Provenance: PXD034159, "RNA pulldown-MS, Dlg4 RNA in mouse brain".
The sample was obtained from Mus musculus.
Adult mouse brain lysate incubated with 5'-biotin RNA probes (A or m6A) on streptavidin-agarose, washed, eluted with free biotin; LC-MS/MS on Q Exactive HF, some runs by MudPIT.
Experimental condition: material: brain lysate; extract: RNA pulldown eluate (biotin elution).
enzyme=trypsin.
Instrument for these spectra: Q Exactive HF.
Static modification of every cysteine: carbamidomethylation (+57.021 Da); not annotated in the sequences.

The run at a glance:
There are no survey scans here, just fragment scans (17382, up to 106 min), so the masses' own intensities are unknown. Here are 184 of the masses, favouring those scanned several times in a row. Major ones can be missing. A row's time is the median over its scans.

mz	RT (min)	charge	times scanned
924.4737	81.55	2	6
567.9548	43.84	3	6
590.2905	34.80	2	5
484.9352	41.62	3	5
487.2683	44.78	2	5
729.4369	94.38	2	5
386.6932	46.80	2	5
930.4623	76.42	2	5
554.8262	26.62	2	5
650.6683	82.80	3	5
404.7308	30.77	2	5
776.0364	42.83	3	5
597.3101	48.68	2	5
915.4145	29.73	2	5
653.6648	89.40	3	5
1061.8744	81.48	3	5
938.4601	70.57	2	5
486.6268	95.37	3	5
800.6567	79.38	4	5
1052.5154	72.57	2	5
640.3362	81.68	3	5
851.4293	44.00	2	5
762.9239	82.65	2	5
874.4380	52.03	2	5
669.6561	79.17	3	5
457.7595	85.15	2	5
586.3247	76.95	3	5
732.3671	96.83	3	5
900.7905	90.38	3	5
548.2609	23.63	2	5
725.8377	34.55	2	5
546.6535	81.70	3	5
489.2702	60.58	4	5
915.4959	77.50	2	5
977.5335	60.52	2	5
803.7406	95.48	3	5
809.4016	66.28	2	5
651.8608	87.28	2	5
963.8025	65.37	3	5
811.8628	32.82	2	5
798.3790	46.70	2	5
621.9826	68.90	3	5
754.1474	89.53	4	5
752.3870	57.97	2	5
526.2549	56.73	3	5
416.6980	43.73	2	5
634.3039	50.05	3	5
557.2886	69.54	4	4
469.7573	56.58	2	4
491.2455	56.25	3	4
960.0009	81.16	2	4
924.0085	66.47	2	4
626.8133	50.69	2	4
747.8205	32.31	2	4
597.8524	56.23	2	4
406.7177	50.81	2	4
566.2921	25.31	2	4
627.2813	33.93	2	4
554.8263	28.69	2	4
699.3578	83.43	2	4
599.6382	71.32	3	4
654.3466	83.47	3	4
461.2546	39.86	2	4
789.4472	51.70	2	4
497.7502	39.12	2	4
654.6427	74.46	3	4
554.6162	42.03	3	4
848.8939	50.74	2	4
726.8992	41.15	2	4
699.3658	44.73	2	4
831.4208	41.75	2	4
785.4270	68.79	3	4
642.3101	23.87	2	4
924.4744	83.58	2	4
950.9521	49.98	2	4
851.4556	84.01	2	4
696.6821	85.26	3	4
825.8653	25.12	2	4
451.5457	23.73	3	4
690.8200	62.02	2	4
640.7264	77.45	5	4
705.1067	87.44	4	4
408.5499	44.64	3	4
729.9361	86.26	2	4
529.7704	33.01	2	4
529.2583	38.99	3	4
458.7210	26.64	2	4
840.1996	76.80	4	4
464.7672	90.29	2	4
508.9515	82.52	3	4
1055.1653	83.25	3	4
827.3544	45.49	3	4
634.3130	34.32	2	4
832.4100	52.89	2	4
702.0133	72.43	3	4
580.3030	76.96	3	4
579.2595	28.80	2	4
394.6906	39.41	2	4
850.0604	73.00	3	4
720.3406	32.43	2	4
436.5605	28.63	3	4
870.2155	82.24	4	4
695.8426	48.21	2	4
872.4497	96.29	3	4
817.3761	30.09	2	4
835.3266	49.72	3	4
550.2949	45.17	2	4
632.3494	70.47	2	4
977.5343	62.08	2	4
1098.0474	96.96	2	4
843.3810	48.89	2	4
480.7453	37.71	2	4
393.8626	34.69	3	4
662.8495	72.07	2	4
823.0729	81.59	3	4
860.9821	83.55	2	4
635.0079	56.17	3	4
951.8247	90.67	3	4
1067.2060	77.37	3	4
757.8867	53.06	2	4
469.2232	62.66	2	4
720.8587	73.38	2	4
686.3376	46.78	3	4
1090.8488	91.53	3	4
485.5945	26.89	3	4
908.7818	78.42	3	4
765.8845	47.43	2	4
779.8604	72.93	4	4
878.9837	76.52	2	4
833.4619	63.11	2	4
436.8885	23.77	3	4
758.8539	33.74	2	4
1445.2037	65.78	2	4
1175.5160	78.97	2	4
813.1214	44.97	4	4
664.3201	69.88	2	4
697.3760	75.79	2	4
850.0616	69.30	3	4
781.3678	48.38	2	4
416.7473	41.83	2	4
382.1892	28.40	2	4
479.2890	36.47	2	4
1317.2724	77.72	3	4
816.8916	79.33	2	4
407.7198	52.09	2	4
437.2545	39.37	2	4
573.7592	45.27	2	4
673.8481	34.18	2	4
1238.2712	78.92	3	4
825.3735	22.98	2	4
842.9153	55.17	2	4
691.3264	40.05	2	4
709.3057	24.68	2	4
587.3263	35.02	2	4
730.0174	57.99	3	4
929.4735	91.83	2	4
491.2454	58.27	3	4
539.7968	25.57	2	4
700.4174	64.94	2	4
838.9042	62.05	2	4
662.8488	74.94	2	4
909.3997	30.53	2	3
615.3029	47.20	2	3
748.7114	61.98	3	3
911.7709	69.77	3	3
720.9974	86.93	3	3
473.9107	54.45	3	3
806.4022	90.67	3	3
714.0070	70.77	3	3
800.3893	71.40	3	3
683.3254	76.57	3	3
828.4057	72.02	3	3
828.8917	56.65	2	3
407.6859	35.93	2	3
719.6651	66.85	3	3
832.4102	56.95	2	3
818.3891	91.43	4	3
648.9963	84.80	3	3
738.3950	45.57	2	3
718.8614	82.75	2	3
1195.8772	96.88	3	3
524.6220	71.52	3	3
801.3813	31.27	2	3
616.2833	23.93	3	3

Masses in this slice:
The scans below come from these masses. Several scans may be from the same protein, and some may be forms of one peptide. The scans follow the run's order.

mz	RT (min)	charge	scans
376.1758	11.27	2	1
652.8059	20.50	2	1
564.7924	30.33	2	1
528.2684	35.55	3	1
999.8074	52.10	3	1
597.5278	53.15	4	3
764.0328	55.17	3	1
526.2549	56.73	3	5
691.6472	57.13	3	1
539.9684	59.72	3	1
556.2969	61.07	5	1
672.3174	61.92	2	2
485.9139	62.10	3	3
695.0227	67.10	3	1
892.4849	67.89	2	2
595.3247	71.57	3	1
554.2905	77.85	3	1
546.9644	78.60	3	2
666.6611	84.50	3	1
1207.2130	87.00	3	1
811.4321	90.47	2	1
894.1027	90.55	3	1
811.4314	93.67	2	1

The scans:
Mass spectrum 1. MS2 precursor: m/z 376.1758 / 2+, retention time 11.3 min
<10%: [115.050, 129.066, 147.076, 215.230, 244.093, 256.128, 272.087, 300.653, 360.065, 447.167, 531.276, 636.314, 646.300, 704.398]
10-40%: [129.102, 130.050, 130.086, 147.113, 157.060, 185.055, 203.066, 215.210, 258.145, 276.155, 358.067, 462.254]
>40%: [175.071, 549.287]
Peaks accounted for: 147.113 [y1], 276.155 [y2], 462.254 [y4], 549.287 [y5], 636.314 [y6], 203.066 [b2], 129.102 [y1-H2O], 130.086 [y1-NH3], 258.145 [y2-H2O], 531.276 [y5-H2O], 185.055 [b2-H2O], 272.087 [b3-H2O], 175.071 [a2]
Top candidate: DSSSVEK
Assignment confidence: 99%
Source protein: Heterogeneous nuclear ribonucleoprotein A/B (Hnrnpab, Q99020)

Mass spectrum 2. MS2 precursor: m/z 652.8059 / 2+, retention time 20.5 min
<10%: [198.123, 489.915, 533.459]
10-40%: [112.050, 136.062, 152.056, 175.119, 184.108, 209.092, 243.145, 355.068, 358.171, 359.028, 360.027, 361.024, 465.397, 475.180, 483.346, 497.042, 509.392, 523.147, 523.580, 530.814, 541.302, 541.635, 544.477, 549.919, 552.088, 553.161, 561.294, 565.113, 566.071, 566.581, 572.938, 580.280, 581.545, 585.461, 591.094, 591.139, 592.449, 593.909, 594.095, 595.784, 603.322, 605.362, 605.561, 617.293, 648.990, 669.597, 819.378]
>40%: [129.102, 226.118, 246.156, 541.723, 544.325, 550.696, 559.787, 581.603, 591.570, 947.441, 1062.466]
Peaks accounted for: 175.119 [y1], 246.156 [y2], 561.294 [y5], 819.378 [y7], 947.441 [y8], 1062.466 [y9], 595.784 [y10^2+], 243.145 [b2], 358.171 [b3], 226.118 [b2-NH3]
Top candidate: NKN(deam)QEESIDAR
Assignment confidence: 99%
Source protein: Protein flightless-1 homolog (Flii, Q9JJ28)

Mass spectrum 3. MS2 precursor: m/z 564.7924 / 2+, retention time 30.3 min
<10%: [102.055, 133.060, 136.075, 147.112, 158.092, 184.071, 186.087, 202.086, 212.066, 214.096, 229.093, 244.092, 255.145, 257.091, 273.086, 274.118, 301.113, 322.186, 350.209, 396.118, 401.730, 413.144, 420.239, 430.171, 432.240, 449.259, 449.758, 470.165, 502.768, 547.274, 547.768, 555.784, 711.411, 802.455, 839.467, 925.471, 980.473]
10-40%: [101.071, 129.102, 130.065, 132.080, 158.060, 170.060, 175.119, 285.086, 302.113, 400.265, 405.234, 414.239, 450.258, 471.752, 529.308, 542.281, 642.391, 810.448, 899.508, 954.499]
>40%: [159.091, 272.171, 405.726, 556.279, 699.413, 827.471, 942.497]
Peaks accounted for: 175.119 [y1], 272.171 [y2], 400.265 [y3], 529.308 [y4], 642.391 [y5], 699.413 [y6], 350.209 [y6^2+], 827.471 [y7], 414.239 [y7^2+], 942.497 [y8], 471.752 [y8^2+], 302.113 [b2], 430.171 [b3], 158.092 [y1-NH3], 255.145 [y2-NH3], 810.448 [y7-NH3], 405.234 [y7-H2O^2+], 405.726 [y7-NH3^2+], 925.471 [y8-NH3], 413.144 [b3-NH3], 470.165 [b4-NH3], 274.118 [a2], 555.784 [p-H2O^2+], 556.279 [p-NH3^2+], 186.087 [internal QG], 244.092 [internal DQ], 301.113 [internal DQG], 101.071 [imm Q], 102.055 [imm E], 159.091 [imm W]
Top candidate: WDQGLEKPR
Assignment confidence: 99%
Source protein: Protein flightless-1 homolog (Flii, Q9JJ28)

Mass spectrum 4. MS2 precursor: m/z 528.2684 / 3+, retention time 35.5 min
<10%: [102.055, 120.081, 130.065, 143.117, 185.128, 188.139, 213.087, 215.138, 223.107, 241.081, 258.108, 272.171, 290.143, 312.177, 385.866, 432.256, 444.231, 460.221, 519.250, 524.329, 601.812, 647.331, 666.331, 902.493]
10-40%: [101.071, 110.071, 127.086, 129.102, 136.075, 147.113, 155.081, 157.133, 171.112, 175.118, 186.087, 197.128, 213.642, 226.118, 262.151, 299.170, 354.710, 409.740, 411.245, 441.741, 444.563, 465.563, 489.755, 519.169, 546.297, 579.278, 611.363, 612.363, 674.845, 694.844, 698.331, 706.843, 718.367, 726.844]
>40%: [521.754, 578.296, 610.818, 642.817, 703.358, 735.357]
Peaks accounted for: 175.118 [y1], 272.171 [y2], 441.741 [y7^2+], 521.754 [y8^2+], 578.296 [y9^2+], 642.817 [y10^2+], 706.843 [y11^2+], 735.357 [y12^2+], 171.112 [b2], 299.170 [b3], 411.245 [y3-NH3], 409.740 [y7-CH4SO^2+], 489.755 [y8-CH4SO^2+], 546.297 [y9-CH4SO^2+], 610.818 [y10-CH4SO^2+], 674.845 [y11-CH4SO^2+], 698.331 [y11-NH3^2+], 703.358 [y12-CH4SO^2+], 726.844 [y12-NH3^2+], 143.117 [a2], 101.071 [imm Q], 102.055 [imm E], 110.071 [imm H]
Top candidate: LGQELCGM(ox)LHRPR
Assignment confidence: 99%
Source protein: Protein flightless-1 homolog (Flii, Q9JJ28)

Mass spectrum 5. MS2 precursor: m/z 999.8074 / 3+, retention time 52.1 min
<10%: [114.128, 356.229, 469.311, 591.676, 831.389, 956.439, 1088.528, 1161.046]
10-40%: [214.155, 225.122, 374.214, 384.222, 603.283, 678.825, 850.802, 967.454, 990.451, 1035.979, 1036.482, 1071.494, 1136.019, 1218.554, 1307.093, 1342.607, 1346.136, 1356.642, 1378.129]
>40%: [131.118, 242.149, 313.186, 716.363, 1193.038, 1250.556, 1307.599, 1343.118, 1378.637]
Peaks accounted for: 374.214 [y4], 603.283 [y7], 716.363 [y8], 831.389 [y9], 1088.528 [y12], 1356.642 [y15], 678.825 [y15^2+], 1035.979 [y22^2+], 1071.494 [y23^2+], 1136.019 [y24^2+], 1193.038 [y25^2+], 1250.556 [y26^2+], 1307.093 [y27^2+], 1342.607 [y28^2+], 1378.129 [y29^2+], 242.149 [b2], 313.186 [b3], 384.222 [b4], 1161.046 [y25-CH4SO^2+], 1218.554 [y26-CH4SO^2+], 1346.136 [y29-CH4SO^2+], 225.122 [b2-NH3], 214.155 [a2], 356.229 [a4], 1036.482 [y22^2+ 13C], 1307.599 [y27^2+ 13C], 1343.118 [y28^2+ 13C], 1378.637 [y29^2+ 13C]
Top candidate: LQAALDNEAGGRPAM(ox)EPGNGSLDLGGDAAGR isolated at M+1
Assignment confidence: 90%
Source protein: Heterogeneous nuclear ribonucleoprotein U (Hnrnpu, Q8VEK3)

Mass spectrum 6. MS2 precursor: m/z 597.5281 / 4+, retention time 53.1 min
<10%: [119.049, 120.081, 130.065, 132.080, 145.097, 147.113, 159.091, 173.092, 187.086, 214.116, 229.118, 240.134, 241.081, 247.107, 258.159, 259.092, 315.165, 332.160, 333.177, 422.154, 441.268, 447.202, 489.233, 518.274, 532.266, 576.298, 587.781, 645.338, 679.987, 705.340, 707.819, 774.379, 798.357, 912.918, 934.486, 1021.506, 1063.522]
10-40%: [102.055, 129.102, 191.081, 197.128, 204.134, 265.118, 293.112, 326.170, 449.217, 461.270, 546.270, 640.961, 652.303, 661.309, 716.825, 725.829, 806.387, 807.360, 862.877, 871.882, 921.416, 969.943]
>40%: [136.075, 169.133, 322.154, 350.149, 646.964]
Peaks accounted for: 147.113 [y1], 204.134 [y2], 333.177 [y3], 461.270 [y4], 576.298 [y5], 705.340 [y6], 806.387 [y7], 934.486 [y8], 1063.522 [y9], 532.266 [y9^2+], 661.309 [y11^2+], 725.829 [y12^2+], 807.360 [y13^2+], 871.882 [y14^2+], 921.416 [y15^2+], 969.943 [y16^2+], 646.964 [y16^3+], 679.987 [y17^3+], 350.149 [b2], 449.217 [b3], 546.270 [b4], 645.338 [b5], 774.379 [b6], 129.102 [y1-H2O], 315.165 [y3-H2O], 587.781 [y10-H2O^2+], 652.303 [y11-H2O^2+], 716.825 [y12-H2O^2+], 798.357 [y13-H2O^2+], 862.877 [y14-H2O^2+], 322.154 [a2], 518.274 [a4], 169.133 [internal VP-CO], 197.128 [internal VP], 229.118 [internal VE], 241.081 [internal EE-H2O], 259.092 [internal EE], 265.118 [internal EY-CO], 293.112 [internal EY], 326.170 [internal PVE], 422.154 [internal EYE], 489.233 [internal PVEY], 102.055 [imm E], 136.075 [imm Y], 159.091 [imm W]
Top candidate: YWVPVEYEEEEKTEDKEGK
Assignment confidence: 99%
Source protein: Protein flightless-1 homolog (Flii, Q9JJ28)

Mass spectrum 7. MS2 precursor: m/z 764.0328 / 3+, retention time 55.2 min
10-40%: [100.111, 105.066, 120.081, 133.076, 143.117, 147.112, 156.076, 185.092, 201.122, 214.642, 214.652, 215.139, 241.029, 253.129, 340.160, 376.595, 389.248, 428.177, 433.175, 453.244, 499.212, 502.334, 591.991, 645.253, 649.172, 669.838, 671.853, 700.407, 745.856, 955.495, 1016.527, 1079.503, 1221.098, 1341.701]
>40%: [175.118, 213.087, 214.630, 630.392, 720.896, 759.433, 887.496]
Peaks accounted for: 175.118 [y1], 389.248 [y3], 502.334 [y4], 630.392 [y5], 759.433 [y6], 887.496 [y7], 1016.527 [y8], 1341.701 [y11], 213.087 [b2-H2O], 428.177 [b5-H2O], 499.212 [b6-H2O], 433.175 [internal PTM(ox)S], 645.253 [internal PTM(ox)SPD]
Top candidate: ETTGGAPTM(ox)SPDLEQEQLTIR
Assignment confidence: 90%
Source protein: Reticulon-3 (Rtn3, Q9ES97)

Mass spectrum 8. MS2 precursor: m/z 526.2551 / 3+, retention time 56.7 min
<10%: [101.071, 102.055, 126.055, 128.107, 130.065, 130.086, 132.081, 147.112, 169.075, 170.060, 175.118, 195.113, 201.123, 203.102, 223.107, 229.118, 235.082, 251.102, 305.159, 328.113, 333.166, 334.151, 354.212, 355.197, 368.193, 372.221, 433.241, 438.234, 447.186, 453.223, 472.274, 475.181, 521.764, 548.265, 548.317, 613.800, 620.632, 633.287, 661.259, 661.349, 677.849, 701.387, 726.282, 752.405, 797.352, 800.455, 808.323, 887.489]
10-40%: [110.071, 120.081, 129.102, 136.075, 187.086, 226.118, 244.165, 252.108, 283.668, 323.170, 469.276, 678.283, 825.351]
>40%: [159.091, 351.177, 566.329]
Peaks accounted for: 147.112 [y1], 244.165 [y2], 372.221 [y3], 469.276 [y4], 566.329 [y5], 283.668 [y5^2+], 752.405 [y6], 613.800 [y10^2+], 252.108 [b2], 351.177 [b3], 678.283 [b6], 825.351 [b7], 129.102 [y1-H2O], 130.086 [y1-NH3], 354.212 [y3-H2O], 355.197 [y3-NH3], 368.193 [y6-NH3^2+], 235.082 [b2-NH3], 333.166 [b3-H2O], 334.151 [b3-NH3], 661.259 [b6-NH3], 808.323 [b7-NH3], 797.352 [a7], 195.113 [internal PP], 226.118 [internal PQ], 323.170 [internal PPQ], 328.113 [internal PDD], 475.181 [internal PDDF], 101.071 [imm Q], 110.071 [imm H], 120.081 [imm F], 159.091 [imm W]
Top candidate: NHVPDDFWPPQPK
Assignment confidence: 99%
Source protein: Protein flightless-1 homolog (Flii, Q9JJ28)
Another precursor seems to contribute: KLEM(ox)DLKDLEAHIDTANK (4+, m/z 525.77): 433.241 [y4], 548.265 [y5], 633.287 [b5], 661.349 [y6]

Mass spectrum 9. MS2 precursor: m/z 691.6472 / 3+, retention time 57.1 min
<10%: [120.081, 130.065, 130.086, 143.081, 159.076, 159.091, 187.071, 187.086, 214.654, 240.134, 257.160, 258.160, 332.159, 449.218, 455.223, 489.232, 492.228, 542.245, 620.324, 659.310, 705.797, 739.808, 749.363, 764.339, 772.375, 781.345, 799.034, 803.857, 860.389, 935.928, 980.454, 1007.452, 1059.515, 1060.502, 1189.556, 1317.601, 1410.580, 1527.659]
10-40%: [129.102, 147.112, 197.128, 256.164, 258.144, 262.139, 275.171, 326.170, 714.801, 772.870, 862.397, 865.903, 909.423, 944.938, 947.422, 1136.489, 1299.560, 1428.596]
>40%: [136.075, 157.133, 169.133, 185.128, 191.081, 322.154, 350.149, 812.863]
Compared with scan 6, the neutral mass is about 314.16 Da lighter. Recurring here: scan 6's b2, b3 and y1. Shifted by that mass, divided by the ion's charge: that scan's y5 to 262.139 (y2 here), y7 to 492.228 (y4 here), y8 to 620.324 (y5 here), y9 to 749.363 (y6 here), y14^2+ to 714.801 (y11^2+ here).
Peaks accounted for: 147.112 [y1], 262.139 [y2], 492.228 [y4], 620.324 [y5], 749.363 [y6], 1007.452 [y8], 1136.489 [y9], 1299.560 [y10], 1428.596 [y11], 714.801 [y11^2+], 1527.659 [y12], 764.339 [y12^2+], 812.863 [y13^2+], 542.245 [y13^3+], 862.397 [y14^2+], 350.149 [b2], 449.218 [b3], 129.102 [y1-H2O], 130.086 [y1-NH3], 187.086 [y3-H2O^2+], 860.389 [y7-H2O], 1410.580 [y11-H2O], 705.797 [y11-H2O^2+], 803.857 [y13-H2O^2+], 322.154 [a2], 169.133 [internal VP-CO], 197.128 [internal VP], 240.134 [internal EK-H2O], 258.144 [internal EK], 326.170 [internal PVE], 489.232 [internal PVEY], 136.075 [imm Y], 159.091 [imm W]
Top candidate: YWVPVEYEEEEKTEDK
Assignment confidence: 99%
Source protein: Protein flightless-1 homolog (Flii, Q9JJ28)

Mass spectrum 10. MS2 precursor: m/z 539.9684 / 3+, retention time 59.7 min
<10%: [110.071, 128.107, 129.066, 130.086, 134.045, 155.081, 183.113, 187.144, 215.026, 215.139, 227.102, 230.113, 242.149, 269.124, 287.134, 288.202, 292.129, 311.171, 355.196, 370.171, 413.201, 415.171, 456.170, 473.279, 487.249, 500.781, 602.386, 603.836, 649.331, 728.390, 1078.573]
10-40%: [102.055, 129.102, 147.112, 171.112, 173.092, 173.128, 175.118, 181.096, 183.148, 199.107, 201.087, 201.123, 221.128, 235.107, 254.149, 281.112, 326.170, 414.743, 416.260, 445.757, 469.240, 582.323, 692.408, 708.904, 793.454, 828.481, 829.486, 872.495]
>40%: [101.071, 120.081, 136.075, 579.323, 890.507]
Peaks accounted for: 175.118 [y1], 288.202 [y2], 416.260 [y3], 579.323 [y4], 692.408 [y5], 793.454 [y6], 890.507 [y7], 445.757 [y7^2+], 201.123 [b2], 487.249 [b5], 728.390 [b7], 872.495 [y7-H2O], 500.781 [y8-H2O^2+], 183.113 [b2-H2O], 311.171 [b3-H2O], 469.240 [b5-H2O], 582.323 [b6-H2O], 173.128 [a2], 171.112 [internal PT-CO], 181.096 [internal PT-H2O], 187.144 [internal TL-CO], 199.107 [internal PT], 215.139 [internal TL], 230.113 [internal TQ], 242.149 [internal LQ], 269.124 [internal TQG-H2O], 287.134 [internal TQG], 292.129 [internal YQ], 101.071 [imm Q], 136.075 [imm Y]
Top candidate: VTQGTLQPTLYQIR
Assignment confidence: 99%
Source protein: Protein flightless-1 homolog (Flii, Q9JJ28)

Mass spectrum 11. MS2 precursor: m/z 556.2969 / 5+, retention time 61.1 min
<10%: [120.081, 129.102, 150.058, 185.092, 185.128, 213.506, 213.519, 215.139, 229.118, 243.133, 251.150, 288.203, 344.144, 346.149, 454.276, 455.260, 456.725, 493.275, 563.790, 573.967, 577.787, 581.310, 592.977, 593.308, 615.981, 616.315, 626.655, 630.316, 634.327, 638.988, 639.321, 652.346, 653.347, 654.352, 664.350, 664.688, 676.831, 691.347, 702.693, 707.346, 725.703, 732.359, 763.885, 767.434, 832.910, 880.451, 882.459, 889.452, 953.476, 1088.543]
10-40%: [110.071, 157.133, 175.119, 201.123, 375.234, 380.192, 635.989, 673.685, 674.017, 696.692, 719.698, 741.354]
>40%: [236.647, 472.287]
Peaks accounted for: 175.119 [y1], 288.203 [y2], 375.234 [y3], 472.287 [y4], 236.647 [y4^2+], 243.133 [b2], 380.192 [b3], 493.275 [b4], 577.787 [b10^2+], 634.327 [b11^2+], 573.967 [b15^3+], 592.977 [b16^3+], 953.476 [b17^2+], 635.989 [b17^3+], 673.685 [b18^3+], 702.693 [b19^3+], 454.276 [y4-H2O], 455.260 [y4-NH3], 880.451 [b16-NH3^2+], 1088.543 [b20-NH3^2+], 215.139 [a2], 185.092 [internal PS], 201.123 [internal LS], 251.150 [internal HL], 110.071 [imm H], 593.308 [b16^3+ 13C], 674.017 [b18^3+ 13C]
Top candidate: LEHLSVSHNHLTTLHGELSSLPSLR
Assignment confidence: 99%
Source protein: Protein flightless-1 homolog (Flii, Q9JJ28)

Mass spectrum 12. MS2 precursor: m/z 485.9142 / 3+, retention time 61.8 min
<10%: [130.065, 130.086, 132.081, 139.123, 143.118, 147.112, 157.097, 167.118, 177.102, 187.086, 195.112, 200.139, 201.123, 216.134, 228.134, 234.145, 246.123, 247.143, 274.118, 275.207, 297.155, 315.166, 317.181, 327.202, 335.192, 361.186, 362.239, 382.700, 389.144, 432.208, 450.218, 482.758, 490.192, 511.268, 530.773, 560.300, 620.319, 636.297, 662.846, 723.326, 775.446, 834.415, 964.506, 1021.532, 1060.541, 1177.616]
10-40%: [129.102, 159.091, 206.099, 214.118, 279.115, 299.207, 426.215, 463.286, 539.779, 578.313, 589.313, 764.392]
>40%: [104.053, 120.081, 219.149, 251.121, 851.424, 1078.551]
Peaks accounted for: 147.112 [y1], 275.207 [y2], 362.239 [y3], 463.286 [y4], 578.313 [y5], 764.392 [y6], 382.700 [y6^2+], 851.424 [y7], 426.215 [y7^2+], 964.506 [y8], 482.758 [y8^2+], 1021.532 [y9], 511.268 [y9^2+], 1078.551 [y10], 539.779 [y10^2+], 1177.616 [y11], 589.313 [y11^2+], 662.846 [y12^2+], 279.115 [b2], 129.102 [y1-H2O], 130.086 [y1-NH3], 560.300 [y5-H2O], 1060.541 [y10-H2O], 530.773 [y10-H2O^2+], 251.121 [a2], 157.097 [internal VG], 201.123 [internal LS], 214.118 [internal VGG], 216.134 [internal SK], 219.149 [internal FV-CO], 228.134 [internal GGL], 246.123 [internal SW-CO], 247.143 [internal FV], 274.118 [internal SW], 315.166 [internal GGLS], 317.181 [internal TSK], 327.202 [internal VGGL], 361.186 [internal FVGG], 389.144 [internal SWD], 432.208 [internal DTSK], 490.192 [internal SWDT], 104.053 [imm M], 120.081 [imm F], 159.091 [imm W]
Top candidate: MFVGGLSWDTSKK
Assignment confidence: 99%
Source protein: Heterogeneous nuclear ribonucleoprotein A/B (Hnrnpab, Q99020)

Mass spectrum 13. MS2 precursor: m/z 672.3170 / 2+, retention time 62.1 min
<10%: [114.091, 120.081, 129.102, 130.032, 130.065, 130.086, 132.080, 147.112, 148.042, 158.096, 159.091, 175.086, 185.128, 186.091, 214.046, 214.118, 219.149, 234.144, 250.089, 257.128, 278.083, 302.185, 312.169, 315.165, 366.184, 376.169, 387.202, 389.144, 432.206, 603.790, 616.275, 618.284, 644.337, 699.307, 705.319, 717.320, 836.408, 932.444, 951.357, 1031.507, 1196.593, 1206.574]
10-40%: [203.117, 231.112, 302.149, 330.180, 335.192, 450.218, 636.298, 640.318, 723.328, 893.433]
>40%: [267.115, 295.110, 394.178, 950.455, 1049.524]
Peaks accounted for: 147.112 [y1], 234.144 [y2], 335.192 [y3], 450.218 [y4], 636.298 [y5], 723.328 [y6], 836.408 [y7], 893.433 [y8], 950.455 [y9], 1049.524 [y10], 1196.593 [y11], 295.110 [b2], 394.178 [b3], 129.102 [y1-H2O], 130.086 [y1-NH3], 432.206 [y4-H2O], 618.284 [y5-H2O], 705.319 [y6-H2O], 932.444 [y9-H2O], 1031.507 [y10-H2O], 231.112 [b2-CH4SO], 330.180 [b3-CH4SO], 376.169 [b3-H2O], 387.202 [b4-CH4SO], 644.337 [b7-CH4SO], 267.115 [a2], 366.184 [a3], 640.318 [p-CH4SO^2+], 214.118 [internal VGG], 315.165 [internal GGLS], 389.144 [internal SWD], 120.081 [imm F], 159.091 [imm W]
Top candidate: M(ox)FVGGLSWDTSK
Assignment confidence: 99%
Source protein: Heterogeneous nuclear ribonucleoprotein A/B (Hnrnpab, Q99020)

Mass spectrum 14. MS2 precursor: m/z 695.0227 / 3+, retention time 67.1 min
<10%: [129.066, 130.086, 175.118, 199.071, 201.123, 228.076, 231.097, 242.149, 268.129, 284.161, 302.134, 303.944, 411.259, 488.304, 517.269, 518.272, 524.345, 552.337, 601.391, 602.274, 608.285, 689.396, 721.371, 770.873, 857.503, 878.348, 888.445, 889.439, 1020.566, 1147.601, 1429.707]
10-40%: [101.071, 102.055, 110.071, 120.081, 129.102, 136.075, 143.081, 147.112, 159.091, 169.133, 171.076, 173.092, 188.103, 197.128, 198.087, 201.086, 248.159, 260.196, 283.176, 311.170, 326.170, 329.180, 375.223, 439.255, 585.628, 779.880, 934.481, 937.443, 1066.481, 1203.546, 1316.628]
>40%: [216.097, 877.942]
Peaks accounted for: 147.112 [y1], 248.159 [y2], 608.285 [y6], 721.371 [y7], 937.443 [y9], 1066.481 [y10], 1203.546 [y11], 602.274 [y11^2+], 1316.628 [y12], 1429.707 [y13], 779.880 [y14^2+], 877.942 [y16^2+], 585.628 [y16^3+], 934.481 [y17^2+], 216.097 [b2], 329.180 [b3], 129.102 [y1-H2O], 130.086 [y1-NH3], 770.873 [y14-H2O^2+], 198.087 [b2-H2O], 199.071 [b2-NH3], 311.170 [b3-H2O], 188.103 [a2], 169.133 [internal PV-CO], 197.128 [internal PV], 201.123 [internal LS], 231.097 [internal ET], 326.170 [internal PVE], 411.259 [internal TLPV], 439.255 [internal LPVE], 552.337 [internal PVELL], 689.396 [internal PVELLH], 102.055 [imm E], 110.071 [imm H]
Top candidate: NTLPVELLHESELSGSETK
Assignment confidence: 99%
Source protein: Reticulon-3 (Rtn3, Q9ES97)

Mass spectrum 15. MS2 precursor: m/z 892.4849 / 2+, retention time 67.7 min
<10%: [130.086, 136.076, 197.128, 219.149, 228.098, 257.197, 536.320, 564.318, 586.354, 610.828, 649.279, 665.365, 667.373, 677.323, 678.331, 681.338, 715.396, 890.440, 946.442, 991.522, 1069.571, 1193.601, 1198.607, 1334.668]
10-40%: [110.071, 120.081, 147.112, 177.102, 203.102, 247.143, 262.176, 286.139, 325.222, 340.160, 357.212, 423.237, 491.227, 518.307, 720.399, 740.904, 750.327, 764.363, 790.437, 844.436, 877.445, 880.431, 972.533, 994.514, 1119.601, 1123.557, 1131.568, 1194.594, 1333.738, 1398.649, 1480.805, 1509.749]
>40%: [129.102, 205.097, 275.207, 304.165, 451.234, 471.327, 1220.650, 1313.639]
Peaks accounted for: 147.112 [y1], 275.207 [y2], 471.327 [y4], 586.354 [y5], 715.396 [y6], 844.436 [y7], 972.533 [y8], 1119.601 [y9], 1220.650 [y10], 610.828 [y10^2+], 1333.738 [y11], 667.373 [y11^2+], 1480.805 [y12], 740.904 [y12^2+], 790.437 [y13^2+], 205.097 [b2], 304.165 [b3], 451.234 [b4], 564.318 [b5], 665.365 [b6], 1069.571 [b9], 1198.607 [b10], 1313.639 [b11], 1509.749 [b13], 129.102 [y1-H2O], 130.086 [y1-NH3], 257.197 [y2-H2O], 177.102 [a2], 423.237 [a4], 536.320 [a5], 197.128 [internal PV], 219.149 [internal FV-CO], 247.143 [internal FV], 325.222 [internal PVK], 120.081 [imm F]
Top candidate: GFVFITFKEEDPVKK
Assignment confidence: 99%
Source protein: Heterogeneous nuclear ribonucleoprotein A/B (Hnrnpab, Q99020)

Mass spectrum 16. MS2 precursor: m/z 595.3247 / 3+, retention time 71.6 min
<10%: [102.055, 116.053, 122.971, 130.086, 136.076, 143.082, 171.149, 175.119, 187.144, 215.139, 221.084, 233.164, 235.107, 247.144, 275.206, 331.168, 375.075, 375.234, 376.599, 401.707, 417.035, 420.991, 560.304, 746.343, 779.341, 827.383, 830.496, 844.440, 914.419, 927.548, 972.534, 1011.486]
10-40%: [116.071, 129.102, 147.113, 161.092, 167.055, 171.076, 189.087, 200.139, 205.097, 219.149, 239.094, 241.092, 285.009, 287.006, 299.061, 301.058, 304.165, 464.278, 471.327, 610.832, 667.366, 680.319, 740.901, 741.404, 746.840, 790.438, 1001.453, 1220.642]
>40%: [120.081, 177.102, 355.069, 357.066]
The same neutral mass as scan 15, at another charge, but 4 min later. Recurring here: scan 15's y4, y7, y8, y10, y10^2+, y11^2+, y12^2+ and y13^2+.
Peaks accounted for: 147.113 [y1], 275.206 [y2], 471.327 [y4], 844.440 [y7], 972.534 [y8], 560.304 [y9^2+], 1220.642 [y10], 610.832 [y10^2+], 667.366 [y11^2+], 740.901 [y12^2+], 790.438 [y13^2+], 205.097 [b2], 304.165 [b3], 129.102 [y1-H2O], 130.086 [y1-NH3], 177.102 [a2], 102.055 [imm E], 120.081 [imm F], 741.404 [y12^2+ 13C]
Top candidate: GFVFITFKEEDPVKK
Assignment confidence: 99%
Source protein: Heterogeneous nuclear ribonucleoprotein A/B (Hnrnpab, Q99020)

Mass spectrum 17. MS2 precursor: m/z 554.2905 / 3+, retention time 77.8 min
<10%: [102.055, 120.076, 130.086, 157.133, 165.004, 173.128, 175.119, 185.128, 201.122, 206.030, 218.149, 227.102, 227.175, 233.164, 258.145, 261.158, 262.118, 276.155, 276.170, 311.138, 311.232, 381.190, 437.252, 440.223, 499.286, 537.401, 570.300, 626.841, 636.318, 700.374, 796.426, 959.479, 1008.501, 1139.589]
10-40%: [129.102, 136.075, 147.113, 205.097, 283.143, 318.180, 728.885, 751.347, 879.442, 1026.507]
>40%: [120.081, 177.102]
Relative to scan 1, the neutral mass is about 909.51 Da heavier. Recurring here: scan 1's y1, y2 and y6.
Peaks accounted for: 147.113 [y1], 276.155 [y2], 636.318 [y6], 751.347 [y7], 879.442 [y8], 440.223 [y8^2+], 1026.507 [y9], 1139.589 [y10], 570.300 [y10^2+], 626.841 [y11^2+], 700.374 [y12^2+], 728.885 [y13^2+], 205.097 [b2], 262.118 [b3], 129.102 [y1-H2O], 130.086 [y1-NH3], 258.145 [y2-H2O], 177.102 [a2], 227.175 [internal IL], 233.164 [internal FI-CO], 261.158 [internal FI], 276.170 [internal FK], 318.180 [internal GFI], 102.055 [imm E], 120.081 [imm F]
Top candidate: GFGFILFKDSSSVEK
Assignment confidence: 99%
Source protein: Heterogeneous nuclear ribonucleoprotein A/B (Hnrnpab, Q99020)

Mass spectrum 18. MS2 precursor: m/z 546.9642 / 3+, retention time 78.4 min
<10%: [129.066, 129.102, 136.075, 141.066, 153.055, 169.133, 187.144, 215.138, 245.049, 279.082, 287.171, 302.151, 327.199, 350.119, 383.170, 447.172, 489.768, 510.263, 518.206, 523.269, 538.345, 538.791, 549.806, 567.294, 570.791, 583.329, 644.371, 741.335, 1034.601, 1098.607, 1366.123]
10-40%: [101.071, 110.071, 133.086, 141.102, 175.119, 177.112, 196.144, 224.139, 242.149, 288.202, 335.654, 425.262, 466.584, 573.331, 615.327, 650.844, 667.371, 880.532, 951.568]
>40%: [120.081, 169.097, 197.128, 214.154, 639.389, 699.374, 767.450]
Peaks accounted for: 175.119 [y1], 288.202 [y2], 425.262 [y3], 538.345 [y4], 639.389 [y5], 767.450 [y6], 880.532 [y7], 951.568 [y8], 1098.607 [y9], 549.806 [y9^2+], 615.327 [y10^2+], 650.844 [y11^2+], 699.374 [y12^2+], 466.584 [y12^3+], 242.149 [b2], 1034.601 [y9-CH4SO], 583.329 [y10-CH4SO^2+], 667.371 [y12-CH4SO^2+], 224.139 [b2-H2O], 523.269 [b5-H2O], 741.335 [b7-H2O], 101.071 [a1], 214.154 [a2], 141.102 [internal PA-CO], 169.097 [internal PA], 187.144 [internal TL-CO], 197.128 [internal TL-H2O], 215.138 [internal TL], 279.082 [internal MM(ox)], 350.119 [internal AMM(ox)], 447.172 [internal PAMM(ox)], 518.206 [internal PAMM(ox)A], 110.071 [imm H]
Top candidate: QLPAMM(ox)ALQTLHLR
Assignment confidence: 99%
Source protein: Protein flightless-1 homolog (Flii, Q9JJ28)

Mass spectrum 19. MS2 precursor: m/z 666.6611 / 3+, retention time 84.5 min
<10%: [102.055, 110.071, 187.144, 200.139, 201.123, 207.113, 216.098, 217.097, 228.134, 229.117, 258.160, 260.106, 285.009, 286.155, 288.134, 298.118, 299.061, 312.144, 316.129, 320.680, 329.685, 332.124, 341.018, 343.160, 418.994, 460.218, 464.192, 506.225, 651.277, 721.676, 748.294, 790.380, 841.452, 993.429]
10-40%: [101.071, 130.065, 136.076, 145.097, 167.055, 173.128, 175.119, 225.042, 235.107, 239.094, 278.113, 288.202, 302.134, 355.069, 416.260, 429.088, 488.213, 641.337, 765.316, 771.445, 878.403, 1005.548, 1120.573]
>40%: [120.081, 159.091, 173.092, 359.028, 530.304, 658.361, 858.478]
Peaks accounted for: 175.119 [y1], 288.202 [y2], 416.260 [y3], 530.304 [y4], 658.361 [y5], 329.685 [y5^2+], 771.445 [y6], 858.478 [y7], 1005.548 [y8], 1120.573 [y9], 173.092 [b2], 302.134 [b3], 488.213 [b4], 651.277 [b5], 765.316 [b6], 878.403 [b7], 993.429 [b8], 641.337 [y5-NH3], 841.452 [y7-NH3], 748.294 [b6-NH3], 145.097 [a2], 460.218 [a4], 173.128 [internal SL-CO], 200.139 [internal NI-CO], 201.123 [internal SL], 207.113 [internal FS-CO], 217.097 [internal FS-H2O], 228.134 [internal NI], 229.117 [internal ID], 235.107 [internal FS], 278.113 [internal YN], 288.134 [internal EW-CO], 298.118 [internal EW-H2O], 316.129 [internal EW], 343.160 [internal NID], 464.192 [internal WYN], 506.225 [internal YNID], 101.071 [imm Q], 102.055 [imm E], 120.081 [imm F], 136.076 [imm Y], 159.091 [imm W]
Top candidate: TAEWYNIDFSLQNQLR
Assignment confidence: 99%
Source protein: Protein flightless-1 homolog (Flii, Q9JJ28)

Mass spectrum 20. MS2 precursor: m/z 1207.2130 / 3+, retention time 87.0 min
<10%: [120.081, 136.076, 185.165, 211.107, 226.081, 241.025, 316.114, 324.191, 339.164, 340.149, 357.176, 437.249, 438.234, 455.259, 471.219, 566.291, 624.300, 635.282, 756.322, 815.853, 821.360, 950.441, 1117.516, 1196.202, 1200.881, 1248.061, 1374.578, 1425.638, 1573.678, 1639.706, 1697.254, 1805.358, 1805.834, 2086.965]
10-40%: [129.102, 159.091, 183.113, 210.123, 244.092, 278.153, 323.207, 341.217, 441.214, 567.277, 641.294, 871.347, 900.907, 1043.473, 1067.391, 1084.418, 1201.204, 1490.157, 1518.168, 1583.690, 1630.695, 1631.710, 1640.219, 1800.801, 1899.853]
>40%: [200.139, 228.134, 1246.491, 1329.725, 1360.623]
Peaks accounted for: 278.153 [y2], 441.214 [y3], 641.294 [y5], 756.322 [y6], 871.347 [y7], 1246.491 [y10], 1374.578 [y11], 1573.678 [y13], 1630.695 [y14], 815.853 [y14^2+], 1800.801 [y16], 900.907 [y16^2+], 1899.853 [y17], 950.441 [y17^2+], 1043.473 [y18^2+], 1360.623 [y23^2+], 1518.168 [y26^2+], 1639.706 [y28^2+], 228.134 [b2], 341.217 [b3], 455.259 [b4], 129.102 [y1-H2O], 210.123 [b2-H2O], 211.107 [b2-NH3], 323.207 [b3-H2O], 324.191 [b3-NH3], 437.249 [b4-H2O], 438.234 [b4-NH3], 566.291 [b5-H2O], 567.277 [b5-NH3], 624.300 [b6-NH3], 200.139 [a2], 1200.881 [p-H2O^3+], 1201.204 [p-NH3^3+], 226.081 [internal NE-H2O], 244.092 [internal NE], 316.114 [internal EGE], 339.164 [internal INE-H2O], 357.176 [internal INE], 635.282 [internal PENFF], 821.360 [internal PENFFW], 120.081 [imm F], 136.076 [imm Y], 159.091 [imm W], 1631.710 [y14 13C], 1640.219 [y28^2+ 13C]
Top candidate: QVINEGEEPENFFWVGIGAQKPYDDDAEYMK isolated at M+1
Assignment confidence: 90%
Source protein: Protein flightless-1 homolog (Flii, Q9JJ28)

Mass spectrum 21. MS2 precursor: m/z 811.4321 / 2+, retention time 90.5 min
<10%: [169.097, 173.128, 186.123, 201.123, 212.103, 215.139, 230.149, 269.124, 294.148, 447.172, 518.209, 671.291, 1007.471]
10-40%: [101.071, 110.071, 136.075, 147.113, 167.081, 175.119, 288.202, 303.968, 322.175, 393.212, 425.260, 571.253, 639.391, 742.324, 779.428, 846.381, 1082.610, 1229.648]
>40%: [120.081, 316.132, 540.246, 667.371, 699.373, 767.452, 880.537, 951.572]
Compared with scan 18, this peptide measures about 17.02 Da lighter. Recurring here: that scan's y1, y2, y3, y5, y6, y7, y8 and y12^2+.
Peaks accounted for: 175.119 [y1], 288.202 [y2], 425.260 [y3], 639.391 [y5], 767.452 [y6], 880.537 [y7], 951.572 [y8], 1082.610 [y9], 1229.648 [y10], 699.373 [y12^2+], 322.175 [b3], 393.212 [b4], 540.246 [b5], 671.291 [b6], 742.324 [b7], 667.371 [y12-CH4SO^2+], 779.428 [p-CH4SO^2+], 169.097 [internal PA], 215.139 [internal TL], 316.132 [internal PAM(ox)], 447.172 [internal PAM(ox)M], 518.209 [internal PAM(ox)MA], 101.071 [imm Q], 110.071 [imm H]
Top candidate: (pyro)-QLPAM(ox)MALQTLHLR
Assignment confidence: 99%
Source protein: Protein flightless-1 homolog (Flii, Q9JJ28)

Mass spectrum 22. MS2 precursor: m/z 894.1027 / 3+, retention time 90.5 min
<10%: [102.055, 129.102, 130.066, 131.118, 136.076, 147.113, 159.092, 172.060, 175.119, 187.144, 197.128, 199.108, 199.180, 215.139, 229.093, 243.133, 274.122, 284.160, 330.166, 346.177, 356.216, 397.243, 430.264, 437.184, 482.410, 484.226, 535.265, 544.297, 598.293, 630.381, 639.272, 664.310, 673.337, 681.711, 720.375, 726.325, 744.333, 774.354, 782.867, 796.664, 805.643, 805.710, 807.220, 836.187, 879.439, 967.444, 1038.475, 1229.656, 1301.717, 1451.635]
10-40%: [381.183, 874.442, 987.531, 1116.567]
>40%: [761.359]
Peaks accounted for: 175.119 [y1], 535.265 [y4], 664.310 [y5], 761.359 [y6], 381.183 [y6^2+], 874.442 [y7], 987.531 [y8], 1116.567 [y9], 1229.656 [y10], 215.139 [b2], 544.297 [b5], 673.337 [b6], 967.444 [b8], 1038.475 [b9], 1451.635 [b13], 744.333 [y6-NH3], 720.375 [y12-H2O^2+], 197.128 [b2-H2O], 284.160 [b3-H2O], 397.243 [b4-H2O], 187.144 [a2], 229.093 [internal NN], 243.133 [internal LE], 274.122 [internal LC], 330.166 [internal SLE], 356.216 [internal LEL], 437.184 [internal FM(ox)AA], 102.055 [imm E]
Top candidate: LTSLEEFM(ox)AANNNLELIPESLCR
Assignment confidence: 99%
Source protein: Protein flightless-1 homolog (Flii, Q9JJ28)

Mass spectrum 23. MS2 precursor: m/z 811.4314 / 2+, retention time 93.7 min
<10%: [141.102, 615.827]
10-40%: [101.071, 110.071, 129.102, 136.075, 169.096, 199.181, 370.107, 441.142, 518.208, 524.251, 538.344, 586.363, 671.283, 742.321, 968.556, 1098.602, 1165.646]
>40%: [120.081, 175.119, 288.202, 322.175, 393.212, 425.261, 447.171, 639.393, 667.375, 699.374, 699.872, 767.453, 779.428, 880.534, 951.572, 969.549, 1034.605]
Same precursor as scan 21, but 3 min later. A modification may sit on another residue here, which would move the fragments between the two sites. Shared peaks include that scan's y1, y2, y3, y5, y6, y7, y8 and y12^2+.
Peaks accounted for: 175.119 [y1], 288.202 [y2], 425.261 [y3], 538.344 [y4], 639.393 [y5], 767.453 [y6], 880.534 [y7], 951.572 [y8], 1098.602 [y9], 699.374 [y12^2+], 322.175 [b3], 393.212 [b4], 524.251 [b5], 671.283 [b6], 742.321 [b7], 1034.605 [y9-CH4SO], 1165.646 [y10-CH4SO], 667.375 [y12-CH4SO^2+], 779.428 [p-CH4SO^2+], 141.102 [internal PA-CO], 169.096 [internal PA], 447.171 [internal PAMM(ox)], 518.208 [internal PAMM(ox)A], 101.071 [imm Q], 110.071 [imm H], 699.872 [y12^2+ 13C]
Top candidate: (pyro)-QLPAMM(ox)ALQTLHLR
Assignment confidence: 99%
Source protein: Protein flightless-1 homolog (Flii, Q9JJ28)

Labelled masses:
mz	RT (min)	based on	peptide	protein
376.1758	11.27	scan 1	DSSSVEK	Hnrnpab
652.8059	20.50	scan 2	NKN(deam)QEESIDAR	Flii
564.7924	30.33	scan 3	WDQGLEKPR	Flii
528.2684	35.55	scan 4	LGQELCGM(ox)LHRPR	Flii
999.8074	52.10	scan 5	LQAALDNEAGGRPAM(ox)EPGNGSLDLGGDAAGR isolated at M+1	Hnrnpu
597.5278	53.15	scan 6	YWVPVEYEEEEKTEDKEGK	Flii
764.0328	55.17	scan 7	ETTGGAPTM(ox)SPDLEQEQLTIR	Rtn3
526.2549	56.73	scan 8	NHVPDDFWPPQPK	Flii
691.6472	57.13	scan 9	YWVPVEYEEEEKTEDK	Flii
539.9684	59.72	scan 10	VTQGTLQPTLYQIR	Flii
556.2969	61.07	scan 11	LEHLSVSHNHLTTLHGELSSLPSLR	Flii
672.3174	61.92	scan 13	M(ox)FVGGLSWDTSK	Hnrnpab
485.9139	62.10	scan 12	MFVGGLSWDTSKK	Hnrnpab
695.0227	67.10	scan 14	NTLPVELLHESELSGSETK	Rtn3
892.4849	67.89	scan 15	GFVFITFKEEDPVKK	Hnrnpab
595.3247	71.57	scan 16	GFVFITFKEEDPVKK	Hnrnpab
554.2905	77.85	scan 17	GFGFILFKDSSSVEK	Hnrnpab
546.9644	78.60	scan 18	QLPAMM(ox)ALQTLHLR	Flii
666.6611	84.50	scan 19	TAEWYNIDFSLQNQLR	Flii
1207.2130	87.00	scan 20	QVINEGEEPENFFWVGIGAQKPYDDDAEYMK isolated at M+1	Flii
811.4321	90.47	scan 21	(pyro)-QLPAM(ox)MALQTLHLR	Flii
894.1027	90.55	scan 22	LTSLEEFM(ox)AANNNLELIPESLCR	Flii
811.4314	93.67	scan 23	(pyro)-QLPAMM(ox)ALQTLHLR	Flii

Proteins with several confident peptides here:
- Scans 1, 12, 13, 15, 16 and 17: 5 peptides of Heterogeneous nuclear ribonucleoprotein A/B (Hnrnpab, Q99020). These scans cover residues 77-89, 117-131 and 201-215 of its 285 residues.
- Scans 2, 3, 4, 6, 8, 9, 10, 11, 18, 19, 20, 21, 22 and 23: 12 peptides of Protein flightless-1 homolog (Flii, Q9JJ28). These scans cover residues 58-82, 193-206, 316-338, 386-401, 457-467, 476-484, 715-727, 803-815, 940-958, 1049-1062 and 1134-1164 of its 1271 residues.
- Scans 7 and 14: 2 peptides of Reticulon-3 (Rtn3, Q9ES97). These scans cover residues 634-652 and 664-684 of its 964 residues.